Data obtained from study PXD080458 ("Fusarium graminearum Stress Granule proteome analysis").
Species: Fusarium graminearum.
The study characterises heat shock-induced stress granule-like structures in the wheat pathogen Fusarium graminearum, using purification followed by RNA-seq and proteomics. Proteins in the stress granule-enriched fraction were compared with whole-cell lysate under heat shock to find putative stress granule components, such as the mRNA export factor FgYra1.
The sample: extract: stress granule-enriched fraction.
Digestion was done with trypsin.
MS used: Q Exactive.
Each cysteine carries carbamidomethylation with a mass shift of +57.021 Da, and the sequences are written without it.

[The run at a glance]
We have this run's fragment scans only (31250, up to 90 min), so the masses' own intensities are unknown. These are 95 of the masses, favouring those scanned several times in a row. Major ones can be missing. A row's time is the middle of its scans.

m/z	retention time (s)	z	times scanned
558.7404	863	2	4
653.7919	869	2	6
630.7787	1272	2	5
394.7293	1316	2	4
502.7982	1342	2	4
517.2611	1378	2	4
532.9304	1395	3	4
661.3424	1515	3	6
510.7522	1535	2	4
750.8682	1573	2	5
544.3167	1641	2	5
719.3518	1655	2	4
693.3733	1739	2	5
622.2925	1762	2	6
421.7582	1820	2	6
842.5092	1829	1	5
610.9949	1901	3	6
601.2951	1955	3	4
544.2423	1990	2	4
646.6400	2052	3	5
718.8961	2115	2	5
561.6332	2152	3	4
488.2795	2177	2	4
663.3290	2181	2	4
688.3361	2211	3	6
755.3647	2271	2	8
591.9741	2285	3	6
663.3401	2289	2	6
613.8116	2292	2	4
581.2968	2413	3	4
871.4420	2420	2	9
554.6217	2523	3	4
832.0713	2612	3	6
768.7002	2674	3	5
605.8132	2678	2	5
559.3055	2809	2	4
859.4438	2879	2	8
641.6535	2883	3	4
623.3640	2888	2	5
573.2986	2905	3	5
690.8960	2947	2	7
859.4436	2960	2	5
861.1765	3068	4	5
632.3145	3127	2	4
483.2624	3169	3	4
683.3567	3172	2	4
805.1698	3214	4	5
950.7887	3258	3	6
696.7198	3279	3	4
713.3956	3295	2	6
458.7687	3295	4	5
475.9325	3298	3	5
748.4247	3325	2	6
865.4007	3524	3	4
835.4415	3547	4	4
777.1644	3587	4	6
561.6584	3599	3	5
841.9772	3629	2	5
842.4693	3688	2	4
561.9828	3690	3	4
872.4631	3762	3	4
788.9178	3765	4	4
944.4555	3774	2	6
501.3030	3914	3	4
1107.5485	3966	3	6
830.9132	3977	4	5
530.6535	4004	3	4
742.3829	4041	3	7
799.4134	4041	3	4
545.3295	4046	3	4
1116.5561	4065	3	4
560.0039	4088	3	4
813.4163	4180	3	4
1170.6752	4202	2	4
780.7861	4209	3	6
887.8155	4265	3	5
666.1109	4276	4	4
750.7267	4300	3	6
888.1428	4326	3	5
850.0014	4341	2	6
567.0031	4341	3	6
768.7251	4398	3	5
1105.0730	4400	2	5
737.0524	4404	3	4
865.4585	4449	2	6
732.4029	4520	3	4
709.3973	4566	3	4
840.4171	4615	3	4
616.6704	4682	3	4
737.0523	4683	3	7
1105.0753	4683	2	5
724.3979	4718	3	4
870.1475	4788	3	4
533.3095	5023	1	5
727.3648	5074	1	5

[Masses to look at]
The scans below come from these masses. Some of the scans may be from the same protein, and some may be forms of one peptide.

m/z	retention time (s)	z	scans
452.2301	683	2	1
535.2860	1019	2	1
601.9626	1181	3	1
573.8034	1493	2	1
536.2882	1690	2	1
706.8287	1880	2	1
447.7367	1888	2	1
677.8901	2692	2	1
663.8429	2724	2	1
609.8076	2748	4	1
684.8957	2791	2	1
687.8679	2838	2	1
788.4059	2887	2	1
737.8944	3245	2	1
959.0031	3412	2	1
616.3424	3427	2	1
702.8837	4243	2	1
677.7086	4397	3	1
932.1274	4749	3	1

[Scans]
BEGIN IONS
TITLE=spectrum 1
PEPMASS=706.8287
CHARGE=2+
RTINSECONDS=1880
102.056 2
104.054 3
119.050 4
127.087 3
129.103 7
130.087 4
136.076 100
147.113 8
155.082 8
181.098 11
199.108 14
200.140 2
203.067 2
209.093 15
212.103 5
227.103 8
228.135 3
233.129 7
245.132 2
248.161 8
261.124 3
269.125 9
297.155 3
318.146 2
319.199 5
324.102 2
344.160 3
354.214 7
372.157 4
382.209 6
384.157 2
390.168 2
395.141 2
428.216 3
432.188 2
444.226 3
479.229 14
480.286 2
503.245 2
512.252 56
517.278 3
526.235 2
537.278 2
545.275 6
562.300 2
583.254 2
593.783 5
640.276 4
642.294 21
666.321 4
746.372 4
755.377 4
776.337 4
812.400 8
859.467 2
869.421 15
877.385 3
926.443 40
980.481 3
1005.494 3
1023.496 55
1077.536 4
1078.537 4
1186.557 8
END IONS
ID: EPYPGGGIYCATK (0.99)
Ion assignments: 102.056 (a1), 127.087 (internal-PG-CO), 129.103 (y1-H2O), 130.087 (y1-NH3), 136.076 (imm(Y)), 147.113 (y1), 155.082 (internal-PG), 199.108 (a2), 209.093 (b2-H2O), 212.103 (internal-PGG), 227.103 (b2), 228.135 (internal-GGI), 233.129 (internal-PY-CO), 248.161 (y2), 261.124 (internal-PY), 269.125 (internal-PGGG), 318.146 (internal-YPG), 319.199 (y3), 324.102 (internal-YC), 372.157 (b3-H2O), 382.209 (internal-PGGGI), 390.168 (b3), 395.141 (internal-YCA), 479.229 (y4), 503.245 (y10-H2O^2), 512.252 (y10^2), 526.235 (b5-H2O), 545.275 (internal-PGGGIY), 583.254 (b6-H2O), 593.783 (y11^2), 640.276 (b7-H2O), 642.294 (y5), 755.377 (y6), 812.400 (y7), 869.421 (y8), 926.443 (y9), 1005.494 (y10-H2O), 1023.496 (y10), 1186.557 (y11)
Further peaks fit a co-eluting peptide: SDMPSNIEAGAYR, charge 2, m/z 705.82; its peaks: 203.067 (b2), 537.278 (y5), 666.321 (y6), 980.481 (y9), 1077.536 (y10)

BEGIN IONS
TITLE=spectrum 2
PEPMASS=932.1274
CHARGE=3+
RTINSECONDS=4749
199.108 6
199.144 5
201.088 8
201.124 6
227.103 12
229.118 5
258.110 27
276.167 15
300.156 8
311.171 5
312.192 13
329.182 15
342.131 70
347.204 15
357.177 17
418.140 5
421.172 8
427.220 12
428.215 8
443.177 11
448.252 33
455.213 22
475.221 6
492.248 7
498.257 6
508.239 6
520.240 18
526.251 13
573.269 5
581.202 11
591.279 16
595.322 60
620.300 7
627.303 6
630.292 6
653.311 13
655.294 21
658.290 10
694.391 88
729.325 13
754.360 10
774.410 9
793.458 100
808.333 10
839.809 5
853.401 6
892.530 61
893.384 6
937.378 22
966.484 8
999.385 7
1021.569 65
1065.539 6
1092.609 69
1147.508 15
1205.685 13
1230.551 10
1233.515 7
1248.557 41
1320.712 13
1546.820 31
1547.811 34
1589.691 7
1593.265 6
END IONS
ID: ADAVYAGCEPLTPEDIAEVVVFTATR (0.99)
Ion assignments: 199.108 (internal-TP), 199.144 (internal-VV), 201.088 (internal-AE), 201.124 (internal-DI-CO), 227.103 (internal-EP), 229.118 (internal-DI), 258.110 (b3), 276.167 (y2), 300.156 (internal-DIA), 312.192 (internal-PLT), 329.182 (a4), 342.131 (internal-PED), 347.204 (y3), 357.177 (b4), 418.140 (internal-AGCE), 443.177 (internal-TPED), 448.252 (y4), 455.213 (internal-PEDI), 492.248 (a5), 520.240 (b5), 526.251 (internal-PEDIA), 573.269 (b6-H2O), 591.279 (b6), 595.322 (y5), 630.292 (b7-H2O), 653.311 (internal-PLTPED), 655.294 (internal-PEDIAE), 694.391 (y6), 793.458 (y7), 808.333 (b8), 892.530 (y8), 937.378 (b9), 1021.569 (y9), 1065.539 (y19-NH3^2), 1092.609 (y10), 1147.508 (b11), 1205.685 (y11), 1230.551 (b12-H2O), 1248.557 (b12), 1320.712 (y12), 1546.820 (y14), 1547.811 (y14 13C), 1589.691 (b15)

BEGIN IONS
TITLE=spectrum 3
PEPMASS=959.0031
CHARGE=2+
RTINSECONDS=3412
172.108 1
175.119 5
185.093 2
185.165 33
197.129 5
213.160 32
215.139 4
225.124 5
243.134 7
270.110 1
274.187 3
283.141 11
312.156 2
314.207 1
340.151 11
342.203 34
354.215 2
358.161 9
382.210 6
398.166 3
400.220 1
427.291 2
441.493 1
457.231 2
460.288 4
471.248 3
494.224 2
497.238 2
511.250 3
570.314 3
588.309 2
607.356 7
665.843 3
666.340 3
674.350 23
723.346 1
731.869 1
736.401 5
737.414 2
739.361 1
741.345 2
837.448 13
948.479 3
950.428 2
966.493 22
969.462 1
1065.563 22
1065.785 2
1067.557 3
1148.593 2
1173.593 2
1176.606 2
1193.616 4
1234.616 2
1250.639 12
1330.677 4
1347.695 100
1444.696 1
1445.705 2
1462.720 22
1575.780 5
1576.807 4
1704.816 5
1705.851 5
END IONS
ID: VIEIDPGQVETEFSVVR (0.99)
Ion assignments: 175.119 (y1), 185.165 (a2), 213.160 (b2), 215.139 (internal-IE-CO), 225.124 (internal-IE-H2O), 243.134 (internal-IE), 270.110 (internal-DPG), 274.187 (y2), 283.141 (internal-PGQ), 314.207 (a3), 340.151 (internal-EID-H2O), 342.203 (b3), 358.161 (internal-EID), 382.210 (internal-PGQV), 398.166 (internal-DPGQ), 460.288 (y4), 471.248 (internal-IEID), 511.250 (internal-PGQVE), 570.314 (b5), 588.309 (y10-H2O^2), 607.356 (y5), 665.843 (y12-NH3^2), 666.340 (y12-NH3^2 13C), 674.350 (y12^2), 723.346 (y13-NH3^2), 731.869 (y13^2), 736.401 (y6), 837.448 (y7), 948.479 (y8-H2O), 966.493 (y8), 1065.563 (y9), 1193.616 (y10), 1250.639 (y11), 1330.677 (y12-NH3), 1347.695 (y12), 1444.696 (y13-H2O), 1445.705 (y13-NH3), 1462.720 (y13)

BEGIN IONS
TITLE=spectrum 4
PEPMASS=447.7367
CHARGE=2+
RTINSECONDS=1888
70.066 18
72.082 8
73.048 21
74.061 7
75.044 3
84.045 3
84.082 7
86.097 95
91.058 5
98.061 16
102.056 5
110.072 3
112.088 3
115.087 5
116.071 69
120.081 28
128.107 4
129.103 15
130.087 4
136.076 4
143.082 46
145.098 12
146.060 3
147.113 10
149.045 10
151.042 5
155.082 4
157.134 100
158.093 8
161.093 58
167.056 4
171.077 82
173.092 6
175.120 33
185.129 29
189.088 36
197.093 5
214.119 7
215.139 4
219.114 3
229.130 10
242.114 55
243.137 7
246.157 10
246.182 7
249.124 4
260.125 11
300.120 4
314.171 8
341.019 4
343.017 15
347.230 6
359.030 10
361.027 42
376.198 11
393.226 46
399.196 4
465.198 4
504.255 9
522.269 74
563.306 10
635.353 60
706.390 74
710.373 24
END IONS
ID: STALEFAR (0.99)
Ion assignments: 74.061 (imm(T)), 84.045 (imm(E-H2O)), 86.097 (imm(L/I)), 102.056 (imm(E)), 112.088 (imm(R-NH3)), 120.081 (imm(F)), 145.098 (internal-TA-CO), 155.082 (internal-TA-H2O), 157.134 (internal-AL-CO), 158.093 (y1-NH3), 161.093 (a2), 171.077 (b2-H2O), 173.092 (internal-TA), 175.120 (y1), 185.129 (internal-AL), 189.088 (b2), 219.114 (internal-FA), 229.130 (y2-NH3), 242.114 (b3-H2O), 246.157 (y2), 260.125 (b3), 314.171 (internal-ALE), 376.198 (y3-NH3), 393.226 (y3), 504.255 (y4-H2O), 522.269 (y4), 635.353 (y5), 706.390 (y6)

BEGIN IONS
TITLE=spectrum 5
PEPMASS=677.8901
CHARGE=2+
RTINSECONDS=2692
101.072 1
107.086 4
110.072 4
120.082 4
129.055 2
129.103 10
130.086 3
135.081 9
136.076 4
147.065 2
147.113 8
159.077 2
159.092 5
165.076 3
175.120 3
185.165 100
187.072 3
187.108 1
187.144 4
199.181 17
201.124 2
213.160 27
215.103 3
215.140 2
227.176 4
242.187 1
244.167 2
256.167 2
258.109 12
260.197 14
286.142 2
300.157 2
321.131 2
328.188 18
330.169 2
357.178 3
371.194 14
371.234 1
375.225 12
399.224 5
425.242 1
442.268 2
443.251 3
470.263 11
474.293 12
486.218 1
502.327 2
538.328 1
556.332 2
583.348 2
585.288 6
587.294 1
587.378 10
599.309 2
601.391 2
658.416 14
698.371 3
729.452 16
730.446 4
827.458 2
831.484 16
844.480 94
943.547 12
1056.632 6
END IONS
ID: no confident match

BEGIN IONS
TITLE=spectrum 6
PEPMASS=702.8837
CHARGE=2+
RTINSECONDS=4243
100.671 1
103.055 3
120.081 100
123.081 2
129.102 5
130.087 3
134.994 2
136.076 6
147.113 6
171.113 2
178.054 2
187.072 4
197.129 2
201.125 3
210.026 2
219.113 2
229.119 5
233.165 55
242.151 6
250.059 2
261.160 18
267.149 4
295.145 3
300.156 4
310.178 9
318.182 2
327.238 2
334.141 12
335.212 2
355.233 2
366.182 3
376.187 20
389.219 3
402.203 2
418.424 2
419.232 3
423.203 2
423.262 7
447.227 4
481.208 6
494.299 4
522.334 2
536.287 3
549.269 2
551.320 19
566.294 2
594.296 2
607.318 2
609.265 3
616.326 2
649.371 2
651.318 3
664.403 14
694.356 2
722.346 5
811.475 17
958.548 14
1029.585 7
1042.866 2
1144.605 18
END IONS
ID: FLDAFFIGALYK (0.99)
Ion assignments: 120.081 (imm(F)), 129.102 (y1-H2O), 130.087 (y1-NH3), 136.076 (imm(Y)), 147.113 (y1), 171.113 (internal-IG), 187.072 (internal-DA), 201.125 (internal-LD-CO), 219.113 (internal-AF), 229.119 (internal-LD), 233.165 (a2), 242.151 (internal-IGA), 261.160 (b2), 267.149 (internal-FF-CO), 295.145 (internal-FF), 300.156 (internal-LDA), 310.178 (y2), 318.182 (internal-FIG), 334.141 (internal-DAF), 355.233 (internal-IGAL), 366.182 (internal-AFF), 376.187 (b3), 389.219 (internal-FIGA), 419.232 (a4), 423.262 (y3), 447.227 (b4), 481.208 (internal-DAFF), 494.299 (y4), 551.320 (y5), 594.296 (b5), 664.403 (y6), 811.475 (y7), 958.548 (y8), 1029.585 (y9), 1144.605 (y10)

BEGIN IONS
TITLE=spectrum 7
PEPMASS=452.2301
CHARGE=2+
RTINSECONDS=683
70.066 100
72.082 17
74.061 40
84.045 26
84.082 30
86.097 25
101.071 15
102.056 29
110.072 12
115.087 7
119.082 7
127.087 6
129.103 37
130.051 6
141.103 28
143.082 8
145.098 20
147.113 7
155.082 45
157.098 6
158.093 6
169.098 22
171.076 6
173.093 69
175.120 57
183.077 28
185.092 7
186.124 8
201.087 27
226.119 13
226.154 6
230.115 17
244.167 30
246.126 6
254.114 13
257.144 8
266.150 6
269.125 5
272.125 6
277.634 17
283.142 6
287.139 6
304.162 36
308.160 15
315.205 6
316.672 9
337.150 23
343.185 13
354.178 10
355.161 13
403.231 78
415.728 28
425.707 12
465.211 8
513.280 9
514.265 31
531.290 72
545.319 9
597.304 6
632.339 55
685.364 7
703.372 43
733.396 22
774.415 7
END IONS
ID: EAATQVER (0.99)
Ion assignments: 72.082 (imm(V)), 74.061 (imm(T)), 84.045 (imm(E-H2O)), 101.071 (imm(Q)), 102.056 (a1), 115.087 (internal-AA-CO), 143.082 (internal-AA), 158.093 (y1-NH3), 173.093 (a2), 175.120 (y1), 183.077 (b2-H2O), 201.087 (b2), 230.115 (internal-TQ), 254.114 (b3-H2O), 257.144 (y4-H2O^2), 266.150 (y4^2), 272.125 (b3), 287.139 (y2-NH3), 304.162 (y2), 308.160 (y5-NH3^2), 316.672 (y5^2), 343.185 (y6-H2O^2), 355.161 (b4-H2O), 403.231 (y3), 513.280 (y4-H2O), 514.265 (y4-NH3), 531.290 (y4), 632.339 (y5), 685.364 (y6-H2O), 703.372 (y6), 774.415 (y7)

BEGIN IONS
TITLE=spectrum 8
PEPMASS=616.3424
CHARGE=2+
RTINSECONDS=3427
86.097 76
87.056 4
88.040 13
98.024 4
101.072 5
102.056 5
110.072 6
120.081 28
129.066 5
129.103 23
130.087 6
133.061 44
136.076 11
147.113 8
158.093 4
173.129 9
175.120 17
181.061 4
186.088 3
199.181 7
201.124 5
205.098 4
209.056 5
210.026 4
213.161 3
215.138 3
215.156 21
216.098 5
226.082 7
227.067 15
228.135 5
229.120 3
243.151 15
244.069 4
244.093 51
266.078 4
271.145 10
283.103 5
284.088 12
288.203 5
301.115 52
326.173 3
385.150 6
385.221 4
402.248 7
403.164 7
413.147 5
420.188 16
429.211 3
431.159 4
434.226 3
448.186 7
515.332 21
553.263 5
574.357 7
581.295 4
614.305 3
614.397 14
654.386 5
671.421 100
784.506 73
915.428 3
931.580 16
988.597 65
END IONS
ID: DQGFLGVINIR (0.99)
Ion assignments: 86.097 (imm(L/I)), 87.056 (imm(N)), 88.040 (a1), 101.072 (imm(Q)), 120.081 (imm(F)), 158.093 (y1-NH3), 175.120 (y1), 186.088 (internal-QG), 205.098 (internal-GF), 213.161 (internal-VI), 216.098 (a2), 226.082 (b2-H2O), 227.067 (b2-NH3), 228.135 (internal-IN), 244.093 (b2), 283.103 (b3-H2O), 284.088 (b3-NH3), 288.203 (y2), 301.115 (b3), 385.221 (y3-NH3), 402.248 (y3), 420.188 (a4), 431.159 (b4-NH3), 448.186 (b4), 515.332 (y4), 614.397 (y5), 671.421 (y6), 784.506 (y7), 931.580 (y8), 988.597 (y9)

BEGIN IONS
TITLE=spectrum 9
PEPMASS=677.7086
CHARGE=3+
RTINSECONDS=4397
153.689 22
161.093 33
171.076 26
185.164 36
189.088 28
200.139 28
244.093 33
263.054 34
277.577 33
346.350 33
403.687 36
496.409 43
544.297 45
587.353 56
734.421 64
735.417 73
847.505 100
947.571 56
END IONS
ID: STELLNEGIQVLFNQVVK (0.90)
Ion assignments: 161.093 (a2), 171.076 (b2-H2O), 189.088 (b2), 244.093 (internal-NE), 544.297 (b5), 587.353 (y5), 734.421 (y6), 735.417 (y13-H2O^2), 847.505 (y7)

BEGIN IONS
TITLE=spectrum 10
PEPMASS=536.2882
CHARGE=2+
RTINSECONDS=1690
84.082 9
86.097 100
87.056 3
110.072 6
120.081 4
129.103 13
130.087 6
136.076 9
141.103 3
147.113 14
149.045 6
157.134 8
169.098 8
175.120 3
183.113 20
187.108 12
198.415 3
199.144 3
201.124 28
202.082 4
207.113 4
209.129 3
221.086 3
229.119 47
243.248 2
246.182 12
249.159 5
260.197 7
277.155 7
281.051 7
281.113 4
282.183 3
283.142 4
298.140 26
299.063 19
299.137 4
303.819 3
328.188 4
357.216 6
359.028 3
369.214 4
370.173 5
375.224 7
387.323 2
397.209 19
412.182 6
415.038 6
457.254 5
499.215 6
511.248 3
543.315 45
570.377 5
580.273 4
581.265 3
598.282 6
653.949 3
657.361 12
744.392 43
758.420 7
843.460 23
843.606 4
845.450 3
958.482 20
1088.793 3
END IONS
ID: LDVSNPAEVK (0.99)
Ion assignments: 84.082 (imm(K-NH3)), 86.097 (imm(L/I)), 87.056 (imm(N)), 129.103 (y1-H2O), 130.087 (y1-NH3), 141.103 (internal-PA-CO), 147.113 (y1), 169.098 (internal-PA), 187.108 (internal-VS), 201.124 (a2), 202.082 (internal-SN), 229.119 (b2), 246.182 (y2), 283.142 (internal-NPA), 298.140 (internal-PAE), 299.137 (internal-SNP), 328.188 (b3), 357.216 (y3-H2O), 370.173 (internal-SNPA), 375.224 (y3), 397.209 (b4-H2O), 412.182 (internal-NPAE), 511.248 (b5-H2O), 543.315 (y5), 657.361 (y6), 744.392 (y7), 843.460 (y8), 958.482 (y9)

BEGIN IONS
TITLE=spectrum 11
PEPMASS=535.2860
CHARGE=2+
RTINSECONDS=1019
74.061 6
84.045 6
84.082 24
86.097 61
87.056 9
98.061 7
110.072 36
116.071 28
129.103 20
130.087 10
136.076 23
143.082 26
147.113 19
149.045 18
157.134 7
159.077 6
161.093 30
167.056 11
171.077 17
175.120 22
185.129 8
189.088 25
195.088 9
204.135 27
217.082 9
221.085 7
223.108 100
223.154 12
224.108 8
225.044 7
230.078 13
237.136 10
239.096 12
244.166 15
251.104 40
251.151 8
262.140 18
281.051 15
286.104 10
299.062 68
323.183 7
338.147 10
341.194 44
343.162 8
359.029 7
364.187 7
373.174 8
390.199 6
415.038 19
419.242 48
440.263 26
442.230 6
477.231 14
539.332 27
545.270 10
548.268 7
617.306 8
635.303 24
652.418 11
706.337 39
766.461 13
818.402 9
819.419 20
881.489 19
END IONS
ID: STDNLVVHGK (0.99)
Ion assignments: 74.061 (imm(T)), 84.082 (imm(K-NH3)), 86.097 (imm(L/I)), 87.056 (imm(N)), 110.072 (imm(H)), 129.103 (y1-H2O), 130.087 (y1-NH3), 147.113 (y1), 161.093 (a2), 171.077 (b2-H2O), 189.088 (b2), 204.135 (y2), 286.104 (b3-H2O), 323.183 (y3-H2O), 341.194 (y3), 343.162 (internal-DNL), 440.263 (y4), 442.230 (internal-DNLV), 539.332 (y5), 652.418 (y6), 766.461 (y7), 881.489 (y8)
Further peaks fit a co-eluting peptide: SYIASASQDK, charge 2, m/z 535.26; its peaks: 251.104 (b2), 262.140 (y2), 364.187 (b3), 390.199 (y3), 477.231 (y4), 548.268 (y5), 635.303 (y6), 706.337 (y7), 819.419 (y8)

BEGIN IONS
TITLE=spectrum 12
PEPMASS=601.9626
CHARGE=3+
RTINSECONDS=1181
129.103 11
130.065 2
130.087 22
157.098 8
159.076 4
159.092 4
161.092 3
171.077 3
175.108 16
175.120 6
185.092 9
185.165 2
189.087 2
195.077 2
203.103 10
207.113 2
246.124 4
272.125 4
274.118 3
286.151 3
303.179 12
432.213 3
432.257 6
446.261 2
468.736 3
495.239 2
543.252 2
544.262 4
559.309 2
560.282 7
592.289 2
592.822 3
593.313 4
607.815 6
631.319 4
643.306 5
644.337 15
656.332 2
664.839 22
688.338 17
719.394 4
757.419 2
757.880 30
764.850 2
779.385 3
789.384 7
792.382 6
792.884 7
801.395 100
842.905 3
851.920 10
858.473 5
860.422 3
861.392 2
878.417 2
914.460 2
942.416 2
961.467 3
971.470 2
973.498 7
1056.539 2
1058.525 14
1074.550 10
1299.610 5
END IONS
ID: TTSWNRPTATGAQEQR (0.99)
Ion assignments: 159.076 (internal-TG), 159.092 (imm(W)), 161.092 (internal-TS-CO), 171.077 (internal-TS-H2O), 175.108 (a2), 175.120 (y1), 185.092 (b2-H2O), 189.087 (internal-TS), 203.103 (b2), 246.124 (internal-SW-CO), 272.125 (b3-H2O), 274.118 (internal-SW), 286.151 (y2-NH3), 303.179 (y2), 543.252 (y4-NH3), 544.262 (internal-SWNR), 560.282 (y4), 607.815 (y11^2), 631.319 (y5), 656.332 (y12-NH3^2), 664.839 (y12^2), 688.338 (y6), 757.880 (y13^2), 789.384 (y7), 792.382 (y14-H2O^2), 792.884 (y14-NH3^2), 801.395 (y14^2), 842.905 (y15-H2O^2), 851.920 (y15^2), 860.422 (y8), 961.467 (y9), 1058.525 (y10)

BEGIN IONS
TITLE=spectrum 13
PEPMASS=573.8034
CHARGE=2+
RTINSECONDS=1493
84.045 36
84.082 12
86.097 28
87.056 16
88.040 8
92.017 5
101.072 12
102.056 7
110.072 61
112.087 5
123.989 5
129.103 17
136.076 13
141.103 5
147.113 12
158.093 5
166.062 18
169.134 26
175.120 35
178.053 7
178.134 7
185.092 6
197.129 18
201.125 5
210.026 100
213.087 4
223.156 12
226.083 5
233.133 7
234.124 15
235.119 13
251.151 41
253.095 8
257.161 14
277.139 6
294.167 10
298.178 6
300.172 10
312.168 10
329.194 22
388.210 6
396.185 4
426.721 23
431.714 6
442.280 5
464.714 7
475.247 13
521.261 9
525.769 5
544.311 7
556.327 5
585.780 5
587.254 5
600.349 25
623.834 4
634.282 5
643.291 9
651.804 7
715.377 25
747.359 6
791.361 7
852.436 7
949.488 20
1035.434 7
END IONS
ID: none found

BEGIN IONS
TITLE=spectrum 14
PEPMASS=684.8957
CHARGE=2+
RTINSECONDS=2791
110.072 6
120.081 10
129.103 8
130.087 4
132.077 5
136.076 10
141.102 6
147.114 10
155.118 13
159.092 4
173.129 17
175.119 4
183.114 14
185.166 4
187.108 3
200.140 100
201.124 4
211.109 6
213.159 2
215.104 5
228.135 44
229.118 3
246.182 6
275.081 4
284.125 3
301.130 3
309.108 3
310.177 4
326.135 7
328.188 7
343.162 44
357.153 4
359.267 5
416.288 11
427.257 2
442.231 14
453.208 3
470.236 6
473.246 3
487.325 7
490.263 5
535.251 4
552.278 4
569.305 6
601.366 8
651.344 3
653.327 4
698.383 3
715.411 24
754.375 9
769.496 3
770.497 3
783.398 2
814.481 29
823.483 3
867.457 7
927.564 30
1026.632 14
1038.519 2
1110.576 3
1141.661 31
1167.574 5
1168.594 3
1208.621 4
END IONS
ID: NIDVLVNNAGLVK (0.99)
Ion assignments: 129.103 (y1-H2O), 130.087 (y1-NH3), 147.114 (y1), 185.166 (internal-VL-CO), 187.108 (internal-DV-CO), 200.140 (a2), 201.124 (internal-ID-CO), 211.109 (b2-NH3), 213.159 (internal-VL), 215.104 (internal-DV), 228.135 (b2), 229.118 (internal-ID), 246.182 (y2), 326.135 (b3-NH3), 328.188 (internal-IDV), 343.162 (b3), 357.153 (internal-NNAG), 359.267 (y3), 416.288 (y4), 427.257 (internal-DVLV), 442.231 (b4), 487.325 (y5), 601.366 (y6), 698.383 (y7-NH3), 715.411 (y7), 814.481 (y8), 927.564 (y9), 1026.632 (y10), 1141.661 (y11)

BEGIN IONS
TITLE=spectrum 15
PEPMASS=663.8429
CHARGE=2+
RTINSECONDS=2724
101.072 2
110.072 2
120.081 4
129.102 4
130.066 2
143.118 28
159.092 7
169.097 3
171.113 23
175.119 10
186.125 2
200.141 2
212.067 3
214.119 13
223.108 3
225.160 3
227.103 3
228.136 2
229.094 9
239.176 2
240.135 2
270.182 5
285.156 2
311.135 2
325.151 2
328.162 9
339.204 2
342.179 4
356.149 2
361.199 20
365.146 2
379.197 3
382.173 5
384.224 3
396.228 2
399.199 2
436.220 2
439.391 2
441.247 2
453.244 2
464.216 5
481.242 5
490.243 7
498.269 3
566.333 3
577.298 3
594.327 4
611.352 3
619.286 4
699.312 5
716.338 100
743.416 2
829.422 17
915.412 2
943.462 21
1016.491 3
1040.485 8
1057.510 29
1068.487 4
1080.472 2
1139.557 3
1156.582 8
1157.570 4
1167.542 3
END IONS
ID: GIVNNLPEEWR (0.99)
Ion assignments: 143.118 (a2), 159.092 (imm(W)), 171.113 (b2), 175.119 (y1), 186.125 (internal-VN-CO), 200.141 (internal-NL-CO), 214.119 (internal-VN), 227.103 (internal-PE), 228.136 (internal-NL), 229.094 (internal-NN), 270.182 (b3), 328.162 (internal-VNN), 342.179 (internal-NNL), 356.149 (internal-PEE), 361.199 (y2), 384.224 (b4), 441.247 (internal-IVNN), 481.242 (b5-NH3), 490.243 (y3), 498.269 (b5), 594.327 (b6-NH3), 611.352 (b6), 619.286 (y4), 699.312 (y5-NH3), 716.338 (y5), 829.422 (y6), 943.462 (y7), 1040.485 (y8-NH3), 1057.510 (y8), 1139.557 (y9-NH3), 1156.582 (y9)

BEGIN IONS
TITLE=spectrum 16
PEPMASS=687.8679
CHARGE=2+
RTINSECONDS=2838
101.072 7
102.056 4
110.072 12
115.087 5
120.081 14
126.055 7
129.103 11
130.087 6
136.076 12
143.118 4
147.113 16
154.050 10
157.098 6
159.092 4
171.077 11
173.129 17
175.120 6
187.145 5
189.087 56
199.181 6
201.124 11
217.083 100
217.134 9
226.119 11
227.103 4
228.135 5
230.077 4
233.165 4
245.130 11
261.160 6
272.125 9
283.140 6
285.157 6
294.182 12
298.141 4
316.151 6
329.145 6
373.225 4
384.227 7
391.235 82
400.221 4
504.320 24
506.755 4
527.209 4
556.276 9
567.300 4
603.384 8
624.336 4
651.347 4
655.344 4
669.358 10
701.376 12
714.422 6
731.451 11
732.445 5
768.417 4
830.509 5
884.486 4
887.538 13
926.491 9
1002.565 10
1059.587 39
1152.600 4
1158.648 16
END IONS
ID: SEVGDGVQVLPFK (0.99)
Ion assignments: 101.072 (imm(Q)), 102.056 (imm(E)), 120.081 (imm(F)), 129.103 (y1-H2O), 130.087 (y1-NH3), 147.113 (y1), 157.098 (internal-VG), 189.087 (a2), 217.083 (b2), 217.134 (internal-PF-CO), 228.135 (internal-VQ), 230.077 (internal-GDG), 245.130 (internal-PF), 272.125 (internal-VGD), 285.157 (internal-GVQ), 294.182 (y2), 298.141 (b3-H2O), 316.151 (b3), 329.145 (internal-VGDG), 373.225 (y3-H2O), 384.227 (internal-GVQV), 391.235 (y3), 504.320 (y4), 527.209 (b6-H2O), 603.384 (y5), 714.422 (y6-NH3), 731.451 (y6), 830.509 (y7), 887.538 (y8), 1002.565 (y9), 1059.587 (y10), 1158.648 (y11)

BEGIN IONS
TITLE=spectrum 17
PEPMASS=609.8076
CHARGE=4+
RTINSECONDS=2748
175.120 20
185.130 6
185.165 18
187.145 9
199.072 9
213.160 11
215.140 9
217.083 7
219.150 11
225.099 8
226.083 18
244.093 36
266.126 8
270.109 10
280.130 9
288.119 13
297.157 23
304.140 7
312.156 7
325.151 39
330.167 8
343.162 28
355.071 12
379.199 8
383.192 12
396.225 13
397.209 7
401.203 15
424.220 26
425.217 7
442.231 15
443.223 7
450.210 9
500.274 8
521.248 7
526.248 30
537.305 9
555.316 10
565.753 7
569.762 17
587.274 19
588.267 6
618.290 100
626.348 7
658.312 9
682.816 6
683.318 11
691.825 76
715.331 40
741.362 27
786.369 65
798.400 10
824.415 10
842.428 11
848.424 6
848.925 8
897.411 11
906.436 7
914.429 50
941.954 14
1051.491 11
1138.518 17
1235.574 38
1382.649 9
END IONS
ID: ENVVIADTLVFPSHQAGAGSMHR (0.99)
Ion assignments: 175.120 (y1), 185.130 (internal-IA), 185.165 (internal-VI-CO), 187.145 (internal-TL-CO), 199.072 (internal-DT-H2O), 213.160 (internal-VI), 215.140 (internal-TL), 217.083 (internal-DT), 225.099 (internal-SH), 226.083 (b2-H2O), 244.093 (b2), 266.126 (internal-HQ), 270.109 (internal-ADT-H2O), 288.119 (internal-ADT), 312.156 (internal-DTL-H2O), 325.151 (b3-H2O), 330.167 (internal-DTL), 343.162 (b3), 401.203 (internal-IADT), 424.220 (b4-H2O), 442.231 (b4), 443.223 (y3), 450.210 (internal-PSHQ), 521.248 (internal-PSHQA), 526.248 (y10^2), 537.305 (b5-H2O), 555.316 (b5), 569.762 (y11^2), 587.274 (y5), 618.290 (y12^2), 626.348 (b6), 658.312 (y6), 682.816 (y13-H2O^2), 683.318 (y13-NH3^2), 691.825 (y13^2), 715.331 (y7), 741.362 (y14^2), 786.369 (y8), 824.415 (b8-H2O), 842.428 (b8), 848.424 (y16^2), 848.925 (y16^2 13C), 897.411 (y9-NH3), 914.429 (y9), 1051.491 (y10), 1138.518 (y11), 1235.574 (y12), 1382.649 (y13)

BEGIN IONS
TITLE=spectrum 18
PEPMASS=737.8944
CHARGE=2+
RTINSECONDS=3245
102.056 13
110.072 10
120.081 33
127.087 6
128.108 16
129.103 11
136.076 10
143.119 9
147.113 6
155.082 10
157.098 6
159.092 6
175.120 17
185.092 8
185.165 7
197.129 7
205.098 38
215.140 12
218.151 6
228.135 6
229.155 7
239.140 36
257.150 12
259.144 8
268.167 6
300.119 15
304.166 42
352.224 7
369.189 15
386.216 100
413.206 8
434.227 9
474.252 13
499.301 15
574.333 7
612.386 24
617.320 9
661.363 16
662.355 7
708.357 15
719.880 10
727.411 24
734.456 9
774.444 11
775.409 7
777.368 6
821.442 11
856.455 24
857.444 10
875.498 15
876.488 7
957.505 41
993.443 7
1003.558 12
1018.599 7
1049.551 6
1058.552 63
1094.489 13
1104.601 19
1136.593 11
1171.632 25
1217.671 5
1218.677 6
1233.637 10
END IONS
ID: FGVLTTEDLIPGGR (0.90)
Ion assignments: 102.056 (imm(E)), 120.081 (imm(F)), 127.087 (internal-PG-CO), 129.103 (internal-GV-CO), 155.082 (internal-PG), 157.098 (internal-GV), 175.120 (y1), 197.129 (internal-LT-H2O), 205.098 (b2), 215.140 (internal-LT), 268.167 (internal-IPG), 304.166 (b3), 369.189 (y4-NH3), 386.216 (y4), 499.301 (y5), 612.386 (y6), 727.411 (y7), 856.455 (y8), 957.505 (y9), 1058.552 (y10), 1171.632 (y11)
Further peaks fit a co-eluting peptide: GILHSILVNAVTSEDEVSEAK, charge 3, m/z 737.72; its peaks: 147.113 (y1), 218.151 (y2), 434.227 (y4), 734.456 (b7), 777.368 (y7), 993.443 (y9), 1094.489 (y10)

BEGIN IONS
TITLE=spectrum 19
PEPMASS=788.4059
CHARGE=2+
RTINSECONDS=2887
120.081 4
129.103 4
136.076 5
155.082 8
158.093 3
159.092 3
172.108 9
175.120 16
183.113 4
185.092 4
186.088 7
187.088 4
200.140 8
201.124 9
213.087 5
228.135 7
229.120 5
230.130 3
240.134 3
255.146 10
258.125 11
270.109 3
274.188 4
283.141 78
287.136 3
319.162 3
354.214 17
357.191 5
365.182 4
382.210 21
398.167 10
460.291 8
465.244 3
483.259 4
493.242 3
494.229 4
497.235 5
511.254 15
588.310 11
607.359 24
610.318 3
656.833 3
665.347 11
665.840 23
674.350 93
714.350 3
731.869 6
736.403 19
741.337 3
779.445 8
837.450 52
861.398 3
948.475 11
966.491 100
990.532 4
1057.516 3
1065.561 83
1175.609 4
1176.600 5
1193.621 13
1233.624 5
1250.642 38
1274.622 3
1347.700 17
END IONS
Relative to scan 3, the neutral mass is about 341.19 Da lighter. Shared peaks include that scan's y7, y8, y9, y10, y11, y12, y12^2 and y13^2. Moved by the same mass: that scan's b5 to 229.120 (b2 here).
ID: IDPGQVETEFSVVR (0.99)
Ion assignments: 120.081 (imm(F)), 155.082 (internal-PG), 158.093 (y1-NH3), 175.120 (y1), 185.092 (internal-DP-CO), 186.088 (internal-GQ), 200.140 (internal-QV-CO), 201.124 (a2), 213.087 (internal-DP), 228.135 (internal-QV), 229.120 (b2), 270.109 (internal-DPG), 274.188 (y2), 283.141 (internal-PGQ), 365.182 (b4-H2O), 382.210 (internal-PGQV), 398.167 (internal-DPGQ), 460.291 (y4), 483.259 (a5), 493.242 (b5-H2O), 494.229 (b5-NH3), 511.254 (b5), 588.310 (y10-H2O^2), 607.359 (y5), 610.318 (b6), 665.347 (y12-H2O^2), 665.840 (y12-NH3^2), 674.350 (y12^2), 731.869 (y13^2), 736.403 (y6), 837.450 (y7), 948.475 (y8-H2O), 966.491 (y8), 1065.561 (y9), 1175.609 (y10-H2O), 1176.600 (y10-NH3), 1193.621 (y10), 1233.624 (y11-NH3), 1250.642 (y11), 1347.700 (y12)

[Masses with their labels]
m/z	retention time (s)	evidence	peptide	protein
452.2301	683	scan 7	EAATQVER	E3 ubiquitin-protein ligase (A0A2H3G0P2)
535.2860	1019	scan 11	STDNLVVHGK	E3 ubiquitin-protein ligase (A0A2H3G0P2)
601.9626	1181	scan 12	TTSWNRPTATGAQEQR	E3 ubiquitin-protein ligase (A0A2H3G0P2)
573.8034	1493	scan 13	not assigned	-
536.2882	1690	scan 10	LDVSNPAEVK	Oxidoreductase (A0A2H3GMR9)
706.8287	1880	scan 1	EPYPGGGIYCATK	Oxidoreductase (A0A2H3GMR9)
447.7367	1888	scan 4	STALEFAR	Oxidoreductase (A0A2H3GMR9)
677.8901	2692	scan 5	not assigned	-
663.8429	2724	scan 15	GIVNNLPEEWR	Oxidoreductase (A0A2H3GMR9)
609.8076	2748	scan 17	ENVVIADTLVFPSHQAGAGSMHR	Oxidoreductase (A0A2H3GMR9)
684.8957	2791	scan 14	NIDVLVNNAGLVK	Oxidoreductase (A0A2H3GMR9)
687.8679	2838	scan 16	SEVGDGVQVLPFK	Oxidoreductase (A0A2H3GMR9)
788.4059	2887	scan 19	IDPGQVETEFSVVR	Oxidoreductase (A0A2H3GMR9)
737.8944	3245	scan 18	FGVLTTEDLIPGGR	E3 ubiquitin-protein ligase (A0A2H3G0P2)
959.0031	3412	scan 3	VIEIDPGQVETEFSVVR	Oxidoreductase (A0A2H3GMR9)
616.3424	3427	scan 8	DQGFLGVINIR	E3 ubiquitin-protein ligase (A0A2H3G0P2)
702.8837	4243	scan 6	FLDAFFIGALYK	E3 ubiquitin-protein ligase (A0A2H3G0P2)
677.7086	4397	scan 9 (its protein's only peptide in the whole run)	STELLNEGIQVLFNQVVK	Conserved oligomeric Golgi complex subunit 4 (A0A2H3G4K0) (rests on one peptide)
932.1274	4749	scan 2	ADAVYAGCEPLTPEDIAEVVVFTATR	Oxidoreductase (A0A2H3GMR9)

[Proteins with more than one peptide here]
- Scans 1, 2, 3, 4, 10, 14, 15, 16, 17 and 19: 10 peptides of Oxidoreductase (FUG_LOCUS72739, A0A2H3GMR9, Gibberella zeae). These scans cover residues 26-33, 61-107, 163-175, 196-212, 220-245 and 247-269 of its 272 residues.
- Scans 6, 7, 8, 11, 12 and 18: 6 peptides of E3 ubiquitin-protein ligase (FUG_LOCUS35017, A0A2H3G0P2, Gibberella zeae). These scans cover residues 86-96, 120-129, 253-268, 272-279, 561-572 and 619-632 of its 810 residues.